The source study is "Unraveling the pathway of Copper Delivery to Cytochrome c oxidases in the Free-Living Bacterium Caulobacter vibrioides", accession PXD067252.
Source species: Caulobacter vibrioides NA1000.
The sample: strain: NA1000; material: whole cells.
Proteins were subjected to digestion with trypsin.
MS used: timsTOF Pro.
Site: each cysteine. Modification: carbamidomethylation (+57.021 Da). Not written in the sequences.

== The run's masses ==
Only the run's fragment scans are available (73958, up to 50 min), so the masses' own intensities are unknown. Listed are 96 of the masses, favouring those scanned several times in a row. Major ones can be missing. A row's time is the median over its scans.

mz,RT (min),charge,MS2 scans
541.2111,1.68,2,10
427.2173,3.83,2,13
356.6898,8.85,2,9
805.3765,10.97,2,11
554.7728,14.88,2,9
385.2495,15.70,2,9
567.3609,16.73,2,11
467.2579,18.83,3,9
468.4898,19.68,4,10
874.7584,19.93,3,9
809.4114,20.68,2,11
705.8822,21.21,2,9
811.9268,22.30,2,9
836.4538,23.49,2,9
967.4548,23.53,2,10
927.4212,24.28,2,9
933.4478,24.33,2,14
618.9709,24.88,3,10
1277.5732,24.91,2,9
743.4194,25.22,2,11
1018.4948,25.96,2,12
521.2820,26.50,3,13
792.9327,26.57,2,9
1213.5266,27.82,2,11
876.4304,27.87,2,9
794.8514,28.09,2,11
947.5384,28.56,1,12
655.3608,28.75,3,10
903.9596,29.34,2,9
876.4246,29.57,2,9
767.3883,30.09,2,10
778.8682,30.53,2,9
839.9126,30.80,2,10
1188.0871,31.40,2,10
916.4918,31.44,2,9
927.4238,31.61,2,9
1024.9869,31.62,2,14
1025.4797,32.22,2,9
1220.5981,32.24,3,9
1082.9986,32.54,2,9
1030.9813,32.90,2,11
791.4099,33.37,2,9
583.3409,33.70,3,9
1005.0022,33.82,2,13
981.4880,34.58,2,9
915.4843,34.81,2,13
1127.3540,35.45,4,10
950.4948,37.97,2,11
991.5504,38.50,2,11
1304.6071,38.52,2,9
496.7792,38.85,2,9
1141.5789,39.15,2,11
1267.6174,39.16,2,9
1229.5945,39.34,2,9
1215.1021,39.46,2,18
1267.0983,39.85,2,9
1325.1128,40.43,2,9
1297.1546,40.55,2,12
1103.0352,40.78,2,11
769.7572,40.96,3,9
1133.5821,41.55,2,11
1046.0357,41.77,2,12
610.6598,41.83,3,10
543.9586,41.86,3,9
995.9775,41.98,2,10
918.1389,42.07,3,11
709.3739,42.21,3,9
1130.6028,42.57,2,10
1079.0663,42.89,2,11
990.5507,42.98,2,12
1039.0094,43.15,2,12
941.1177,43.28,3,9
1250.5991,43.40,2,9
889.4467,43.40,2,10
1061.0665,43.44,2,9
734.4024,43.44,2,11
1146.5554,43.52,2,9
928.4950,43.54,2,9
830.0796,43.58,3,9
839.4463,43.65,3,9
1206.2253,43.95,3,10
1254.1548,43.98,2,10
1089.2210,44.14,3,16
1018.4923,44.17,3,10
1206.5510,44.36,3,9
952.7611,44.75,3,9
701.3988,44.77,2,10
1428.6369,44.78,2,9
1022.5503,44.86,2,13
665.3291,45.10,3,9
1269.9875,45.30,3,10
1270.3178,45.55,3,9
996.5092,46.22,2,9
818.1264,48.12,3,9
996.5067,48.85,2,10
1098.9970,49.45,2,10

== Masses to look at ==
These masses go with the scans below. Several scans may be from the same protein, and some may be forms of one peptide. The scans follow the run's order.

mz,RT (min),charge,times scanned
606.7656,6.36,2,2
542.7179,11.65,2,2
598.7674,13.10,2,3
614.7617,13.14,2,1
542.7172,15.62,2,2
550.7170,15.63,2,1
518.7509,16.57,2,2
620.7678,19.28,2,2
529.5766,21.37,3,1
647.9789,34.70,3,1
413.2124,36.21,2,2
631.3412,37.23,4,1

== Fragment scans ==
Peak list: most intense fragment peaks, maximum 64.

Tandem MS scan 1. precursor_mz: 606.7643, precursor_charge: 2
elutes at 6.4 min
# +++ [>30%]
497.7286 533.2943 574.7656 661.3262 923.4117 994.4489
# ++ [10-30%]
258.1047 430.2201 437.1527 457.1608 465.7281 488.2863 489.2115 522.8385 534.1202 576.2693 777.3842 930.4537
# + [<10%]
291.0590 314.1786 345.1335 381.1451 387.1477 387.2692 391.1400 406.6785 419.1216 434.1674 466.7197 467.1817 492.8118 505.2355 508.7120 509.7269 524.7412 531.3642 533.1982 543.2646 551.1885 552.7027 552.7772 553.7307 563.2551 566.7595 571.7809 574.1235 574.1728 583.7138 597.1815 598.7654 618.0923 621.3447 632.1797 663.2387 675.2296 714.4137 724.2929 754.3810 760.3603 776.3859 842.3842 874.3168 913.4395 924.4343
Sequences that fit:
1) SMAM[+15.9949]NEEEKK (0.99)
From: ATP-dependent zinc metalloprotease FtsH (ftsH, B8H444)
Matched peaks: precursor-64^2+ at 574.77, y8^2+ at 497.73, y8 at 994.45, y7 at 923.41, y4 at 533.29, b4 at 437.15, y8-64^2+ at 465.73, y8-64 at 930.45, y8-17^2+ at 489.21, y6 at 776.39, y9^2+ at 563.26, b5 at 551.19

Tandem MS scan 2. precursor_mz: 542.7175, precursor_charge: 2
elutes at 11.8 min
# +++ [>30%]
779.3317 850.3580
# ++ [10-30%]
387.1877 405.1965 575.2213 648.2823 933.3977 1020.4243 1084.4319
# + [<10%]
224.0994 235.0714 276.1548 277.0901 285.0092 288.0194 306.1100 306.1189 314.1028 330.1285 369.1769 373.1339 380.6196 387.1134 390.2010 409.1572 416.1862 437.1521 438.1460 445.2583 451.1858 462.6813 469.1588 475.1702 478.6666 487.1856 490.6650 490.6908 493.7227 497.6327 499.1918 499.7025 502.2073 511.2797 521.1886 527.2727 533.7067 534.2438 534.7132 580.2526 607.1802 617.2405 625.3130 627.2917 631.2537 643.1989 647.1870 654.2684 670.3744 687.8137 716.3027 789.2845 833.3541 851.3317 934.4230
Against scan 1, this peptide measures about 128.09 Da lighter. The peaks in common include scan 1's b4. Moved by the same mass: scan 1's y4 to 405.20 (y3 here), y6 to 648.28 (y5 here).
Sequences that fit:
1) SM[+15.9949]AMNEEEK (0.99)
From: ATP-dependent zinc metalloprotease FtsH (ftsH, B8H444)
Matched peaks: y7 at 850.36, y6 at 779.33, precursor at 1084.43, y5 at 648.28, y8-64 at 933.40, y3 at 405.20, y3-18 at 387.19, y4 at 534.24, y5-17 at 631.25, y2 at 276.15, b3 at 306.11, b4 at 437.15, b2 at 235.07, y8-17^2+ at 490.69, precursor-18^2+ at 533.71, a4 at 409.16, int NEE at 373.13

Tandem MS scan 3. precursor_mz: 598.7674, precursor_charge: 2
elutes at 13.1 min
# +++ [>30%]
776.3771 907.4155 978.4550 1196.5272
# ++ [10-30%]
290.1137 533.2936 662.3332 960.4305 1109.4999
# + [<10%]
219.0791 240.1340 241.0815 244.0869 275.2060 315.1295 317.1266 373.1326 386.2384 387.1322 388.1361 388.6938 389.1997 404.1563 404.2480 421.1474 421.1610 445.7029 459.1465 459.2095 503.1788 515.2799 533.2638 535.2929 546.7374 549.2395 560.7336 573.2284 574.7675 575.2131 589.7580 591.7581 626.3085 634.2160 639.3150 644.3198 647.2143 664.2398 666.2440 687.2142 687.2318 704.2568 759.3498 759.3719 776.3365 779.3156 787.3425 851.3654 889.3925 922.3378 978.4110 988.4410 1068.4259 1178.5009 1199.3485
Against scan 1, the neutral mass is about 15.99 Da lighter. Recurring here: that scan's y4 and y6. Shifted by that mass: scan 1's b4 to 421.16, y7 to 907.42, y8 to 978.46.
Sequences that fit:
1) SMAMNEEEKK (0.99)
From: ATP-dependent zinc metalloprotease FtsH (ftsH, B8H444)
Matched peaks: y8 at 978.46, precursor at 1196.53, y7 at 907.42, y6 at 776.38, y9 at 1109.50, b3 at 290.11, y5 at 662.33, y4 at 533.29, y8-18 at 960.43, y3 at 404.25, b2 at 219.08, y2 at 275.21, y4-18 at 515.28, y6-17 at 759.35, y9-17^2+ at 546.74, y3-18 at 386.24, b6-17 at 647.21, precursor-18^2+ at 589.76, y7-18 at 889.39, y5-18 at 644.32, int NEE at 373.13, int AMN at 317.13, int EEE at 388.14, b6 at 664.24, b8 at 922.34, y7-17^2+ at 445.70, b4 at 421.16, y6^2+ at 388.69

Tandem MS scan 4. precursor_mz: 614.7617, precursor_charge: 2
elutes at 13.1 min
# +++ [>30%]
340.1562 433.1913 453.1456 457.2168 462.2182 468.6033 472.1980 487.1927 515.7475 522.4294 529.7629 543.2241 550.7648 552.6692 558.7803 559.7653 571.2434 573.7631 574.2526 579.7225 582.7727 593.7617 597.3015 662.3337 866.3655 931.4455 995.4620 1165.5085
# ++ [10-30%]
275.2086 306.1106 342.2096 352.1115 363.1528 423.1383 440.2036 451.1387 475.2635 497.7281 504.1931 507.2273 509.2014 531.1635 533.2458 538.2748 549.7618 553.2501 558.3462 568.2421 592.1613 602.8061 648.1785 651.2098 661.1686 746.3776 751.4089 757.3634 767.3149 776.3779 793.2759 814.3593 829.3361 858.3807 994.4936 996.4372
Compared with scan 1, the neutral mass is about 15.99 Da heavier. Recurring here: that scan's y6 and y8^2+. Moved by the same mass, divided by the ion's charge: that scan's b4 to 453.15, y9^2+ to 571.24.
Sequences that fit:
1) SM[+15.9949]AM[+15.9949]NEEEKK (0.90)
From: ATP-dependent zinc metalloprotease FtsH (ftsH, B8H444)
Matched peaks: y5 at 662.33, y9^2+ at 571.24, b4 at 453.15, y6 at 776.38, y8^2+ at 497.73, b3 at 306.11, y2 at 275.21

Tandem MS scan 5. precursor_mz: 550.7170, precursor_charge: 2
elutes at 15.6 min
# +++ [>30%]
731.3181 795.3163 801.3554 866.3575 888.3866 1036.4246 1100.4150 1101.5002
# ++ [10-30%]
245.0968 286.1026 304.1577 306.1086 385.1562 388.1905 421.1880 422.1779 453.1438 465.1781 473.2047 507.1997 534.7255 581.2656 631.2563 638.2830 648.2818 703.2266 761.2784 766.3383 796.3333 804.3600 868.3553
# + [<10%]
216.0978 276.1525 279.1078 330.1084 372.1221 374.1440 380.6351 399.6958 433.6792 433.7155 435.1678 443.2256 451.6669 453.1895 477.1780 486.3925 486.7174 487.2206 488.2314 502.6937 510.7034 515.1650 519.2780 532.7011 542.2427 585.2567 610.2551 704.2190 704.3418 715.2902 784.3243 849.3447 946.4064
Compared with scan 2, this peptide measures about 16.00 Da heavier. Recurring here: that scan's b3, y2 and y5. Moved by the same mass: scan 2's b4 to 453.14, y6 to 795.32, y7 to 866.36.
Sequences that fit:
1) SM[+15.9949]AM[+15.9949]NEEEK (0.99)
From: ATP-dependent zinc metalloprotease FtsH (ftsH, B8H444)
Matched peaks: y7 at 866.36, precursor at 1100.42, y6 at 795.32, y6-64 at 731.32, y5 at 648.28, b4 at 453.14, y8^2+ at 507.20, b7-64 at 761.28, b3 at 306.11, y5-17 at 631.26, y7-17 at 849.34, y7^2+ at 433.68, y2 at 276.15

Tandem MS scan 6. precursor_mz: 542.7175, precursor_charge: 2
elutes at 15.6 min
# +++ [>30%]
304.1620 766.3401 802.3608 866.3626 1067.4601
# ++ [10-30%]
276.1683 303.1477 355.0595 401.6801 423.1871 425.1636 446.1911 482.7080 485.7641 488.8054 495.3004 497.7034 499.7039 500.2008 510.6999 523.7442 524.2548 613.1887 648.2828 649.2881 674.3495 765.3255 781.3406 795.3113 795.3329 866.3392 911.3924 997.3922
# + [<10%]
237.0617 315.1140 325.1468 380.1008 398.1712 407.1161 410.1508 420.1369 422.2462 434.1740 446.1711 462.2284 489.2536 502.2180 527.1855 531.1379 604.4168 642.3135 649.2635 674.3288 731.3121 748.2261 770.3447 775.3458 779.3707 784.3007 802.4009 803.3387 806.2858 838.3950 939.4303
Relative to scan 5, the neutral mass is about 16.00 Da lighter. The peaks in common include that scan's y5, y6 and y7.
Sequences that fit:
1) SMAM[+15.9949]NEEEK (0.99)
From: ATP-dependent zinc metalloprotease FtsH (ftsH, B8H444)
Matched peaks: y7 at 866.36, y7-64 at 802.36, y5 at 648.28, y7-17^2+ at 425.16, y6 at 795.31, y8 at 997.39

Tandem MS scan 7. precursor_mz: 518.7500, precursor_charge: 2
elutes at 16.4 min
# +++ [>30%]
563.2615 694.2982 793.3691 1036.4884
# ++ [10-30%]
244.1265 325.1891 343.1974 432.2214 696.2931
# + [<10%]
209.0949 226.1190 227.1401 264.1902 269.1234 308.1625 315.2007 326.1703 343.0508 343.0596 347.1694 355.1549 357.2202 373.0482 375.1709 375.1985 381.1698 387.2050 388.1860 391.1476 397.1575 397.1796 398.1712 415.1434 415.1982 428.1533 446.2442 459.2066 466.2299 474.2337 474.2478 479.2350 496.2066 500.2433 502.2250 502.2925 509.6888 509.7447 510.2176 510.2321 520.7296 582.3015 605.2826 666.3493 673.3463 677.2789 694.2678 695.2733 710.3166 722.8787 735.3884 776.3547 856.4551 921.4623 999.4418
Sequences that fit:
1) DKVMMGAER (0.99)
From: ATP-dependent zinc metalloprotease FtsH (ftsH, B8H444)
Matched peaks: y6 at 694.30, y7 at 793.37, precursor at 1036.49, y5 at 563.26, y4 at 432.22, b3 at 343.20, b2 at 244.13, b3-18 at 325.19, y8 at 921.46, precursor-17^2+ at 510.23, precursor-18^2+ at 509.74, b5 at 605.28, a3 at 315.20, b3-17 at 326.17, y4-17 at 415.20, b2-18 at 226.12, b4 at 474.23, int MMGA at 391.15, y7-17 at 776.35, y3 at 375.20, y6-17 at 677.28, y7-18^2+ at 388.19, a4 at 446.24

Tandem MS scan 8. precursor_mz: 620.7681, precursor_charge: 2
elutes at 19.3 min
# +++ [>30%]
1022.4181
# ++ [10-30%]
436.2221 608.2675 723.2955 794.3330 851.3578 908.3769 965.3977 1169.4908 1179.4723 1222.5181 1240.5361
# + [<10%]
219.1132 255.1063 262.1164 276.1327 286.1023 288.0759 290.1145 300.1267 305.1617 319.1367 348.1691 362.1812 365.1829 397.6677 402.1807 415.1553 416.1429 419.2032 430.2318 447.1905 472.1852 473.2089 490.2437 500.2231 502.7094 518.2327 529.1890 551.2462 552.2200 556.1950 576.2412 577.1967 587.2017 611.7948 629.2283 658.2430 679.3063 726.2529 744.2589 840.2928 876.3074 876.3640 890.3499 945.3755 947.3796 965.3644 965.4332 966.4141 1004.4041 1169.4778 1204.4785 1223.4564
Sequences that fit:
1) RSMAM[+15.9949]NEEEK (0.40)
2) RSM[+15.9949]AMNEEEK (0.15)
3) none of these (0.45)
From: ATP-dependent zinc metalloprotease FtsH (ftsH, B8H444), if the peptide is right
Matched peaks for the first candidate: b8 at 965.40, precursor at 1240.54, b8-18 at 947.38

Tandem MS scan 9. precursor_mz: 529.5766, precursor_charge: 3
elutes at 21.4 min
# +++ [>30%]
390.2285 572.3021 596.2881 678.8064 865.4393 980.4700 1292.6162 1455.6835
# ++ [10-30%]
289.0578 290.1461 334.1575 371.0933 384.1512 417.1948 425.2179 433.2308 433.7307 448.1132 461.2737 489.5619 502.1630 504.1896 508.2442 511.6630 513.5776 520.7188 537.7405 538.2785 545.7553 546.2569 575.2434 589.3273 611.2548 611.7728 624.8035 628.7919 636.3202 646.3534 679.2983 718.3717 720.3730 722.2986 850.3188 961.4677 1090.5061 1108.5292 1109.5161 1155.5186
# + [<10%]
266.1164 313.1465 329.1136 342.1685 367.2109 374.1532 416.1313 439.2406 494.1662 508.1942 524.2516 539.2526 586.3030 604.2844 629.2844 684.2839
Sequences that fit:
1) MVTM[+15.9949]QDFEQAKDK (0.98)
From: ATP-dependent zinc metalloprotease FtsH (ftsH, B8H444)
Matched peaks: y11^2+ at 678.81, y11-64 at 1292.62, y12 at 1455.68, y3 at 390.23, y8 at 980.47, y7 at 865.44, y5-17 at 572.30, y9-18 at 1090.51, y4 at 461.27, y6 at 718.37, y5 at 589.33, y9-17^2+ at 546.26, precursor-64^3+ at 508.24, y9-18^2+ at 545.76, y9 at 1108.53, b6 at 722.30, y7^2+ at 433.23

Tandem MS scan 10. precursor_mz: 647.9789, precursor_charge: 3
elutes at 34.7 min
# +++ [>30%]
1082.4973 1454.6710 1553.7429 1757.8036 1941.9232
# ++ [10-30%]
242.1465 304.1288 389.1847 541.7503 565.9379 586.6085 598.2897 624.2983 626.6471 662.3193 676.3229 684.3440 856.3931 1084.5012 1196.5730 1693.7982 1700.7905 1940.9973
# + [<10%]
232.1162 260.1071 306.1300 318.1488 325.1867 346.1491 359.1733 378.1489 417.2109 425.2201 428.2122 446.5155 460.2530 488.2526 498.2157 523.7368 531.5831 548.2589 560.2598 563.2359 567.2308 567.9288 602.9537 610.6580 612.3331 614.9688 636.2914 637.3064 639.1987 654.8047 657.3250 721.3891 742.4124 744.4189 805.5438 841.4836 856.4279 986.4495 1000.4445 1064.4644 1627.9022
Sequences that fit:
1) ALGM[+15.9949]VMQLPEGDRYSMK (0.99)
From: ATP-dependent zinc metalloprotease FtsH (ftsH, B8H444)
Matched peaks: y15 at 1757.80, y12 at 1454.67, y9 at 1082.50, y13 at 1553.74, precursor at 1941.92, y11^2+ at 662.32, y14 at 1700.79, precursor-64^3+ at 626.65, y15-64 at 1693.80, b4 at 389.18, y10^2+ at 598.29, b3 at 242.15, y7 at 856.39, y9^2+ at 541.75, y15^3+ at 586.61, y16^3+ at 624.30, y5 at 684.34, int VMQ at 359.17, b4-64 at 325.19, b5 at 488.25, y9-18 at 1064.46, int MQ at 260.11, int M[+15.9949]VM at 378.15, int LGM[+15.9949] at 318.15

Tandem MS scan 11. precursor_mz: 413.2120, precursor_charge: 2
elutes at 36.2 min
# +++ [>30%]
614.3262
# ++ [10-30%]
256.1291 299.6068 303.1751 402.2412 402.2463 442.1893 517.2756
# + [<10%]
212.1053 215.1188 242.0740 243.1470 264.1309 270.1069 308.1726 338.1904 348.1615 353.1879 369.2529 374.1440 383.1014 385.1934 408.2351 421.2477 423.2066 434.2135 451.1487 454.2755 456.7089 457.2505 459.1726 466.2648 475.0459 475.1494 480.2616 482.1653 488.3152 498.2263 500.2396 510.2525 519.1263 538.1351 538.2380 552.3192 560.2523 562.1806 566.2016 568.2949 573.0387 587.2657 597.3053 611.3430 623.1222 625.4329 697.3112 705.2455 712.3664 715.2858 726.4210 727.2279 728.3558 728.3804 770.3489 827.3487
Sequences that fit:
1) PNPDVAGR (0.99)
From: ATP-dependent zinc metalloprotease FtsH (ftsH, B8H444)
Matched peaks: y6 at 614.33, y5 at 517.28, y3 at 303.18, y4 at 402.25, y7 at 728.38, b2 at 212.11, y5-17 at 500.24, y6-17 at 597.31

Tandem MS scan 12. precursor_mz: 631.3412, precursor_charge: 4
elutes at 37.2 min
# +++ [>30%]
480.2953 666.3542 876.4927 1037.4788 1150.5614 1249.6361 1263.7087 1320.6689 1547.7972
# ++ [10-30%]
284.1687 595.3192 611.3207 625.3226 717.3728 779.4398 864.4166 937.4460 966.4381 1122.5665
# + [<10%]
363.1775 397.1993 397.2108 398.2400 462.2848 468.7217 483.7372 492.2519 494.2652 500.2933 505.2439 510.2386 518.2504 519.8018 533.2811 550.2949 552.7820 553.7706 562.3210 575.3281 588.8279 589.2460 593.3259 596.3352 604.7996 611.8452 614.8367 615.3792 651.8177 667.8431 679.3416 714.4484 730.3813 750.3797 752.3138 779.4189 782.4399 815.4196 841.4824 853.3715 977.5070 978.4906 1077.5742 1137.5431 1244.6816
Sequences that fit:
1) LTAYHEGGHAIVALNVPLADPVHK (0.99)
From: ATP-dependent zinc metalloprotease FtsH (ftsH, B8H444)
Matched peaks: b10 at 1037.48, y8 at 876.49, b11 at 1150.56, b13 at 1320.67, y4 at 480.30, b12 at 1249.64, y6 at 666.35, b15 at 1547.80, y7 at 779.44, b9 at 966.44, a11 at 1122.57, b12^2+ at 625.32, y5 at 595.32, y2 at 284.17, b14^2+ at 717.37, int PLAD at 397.21, y11-17^2+ at 593.33, y4-18 at 462.28, b10-18^2+ at 510.24, int VALN at 398.24, b16-17^2+ at 815.42

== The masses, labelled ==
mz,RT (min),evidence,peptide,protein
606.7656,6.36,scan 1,SMAM[+15.9949]NEEEKK,ftsH
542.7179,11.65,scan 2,SM[+15.9949]AMNEEEK,ftsH
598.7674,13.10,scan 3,SMAMNEEEKK,ftsH
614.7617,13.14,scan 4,SM[+15.9949]AM[+15.9949]NEEEKK,ftsH
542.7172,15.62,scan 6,SMAM[+15.9949]NEEEK,ftsH
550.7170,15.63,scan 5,SM[+15.9949]AM[+15.9949]NEEEK,ftsH
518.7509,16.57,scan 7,DKVMMGAER,ftsH
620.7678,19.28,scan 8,RSMAM[+15.9949]NEEEK (only a guess),"ftsH, if the peptide is right"
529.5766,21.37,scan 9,MVTM[+15.9949]QDFEQAKDK,ftsH
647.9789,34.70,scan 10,ALGM[+15.9949]VMQLPEGDRYSMK,ftsH
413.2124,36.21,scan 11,PNPDVAGR,ftsH
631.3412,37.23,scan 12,LTAYHEGGHAIVALNVPLADPVHK,ftsH

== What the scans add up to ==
- Scans 1, 2, 3, 4, 5, 6, 7, 9, 10, 11 and 12: 7 peptides of ATP-dependent zinc metalloprotease FtsH (ftsH, B8H444). These scans cover residues 319-326, 378-397, 399-432 and 441-457 of its 626 residues. Scan 8 may belong here too.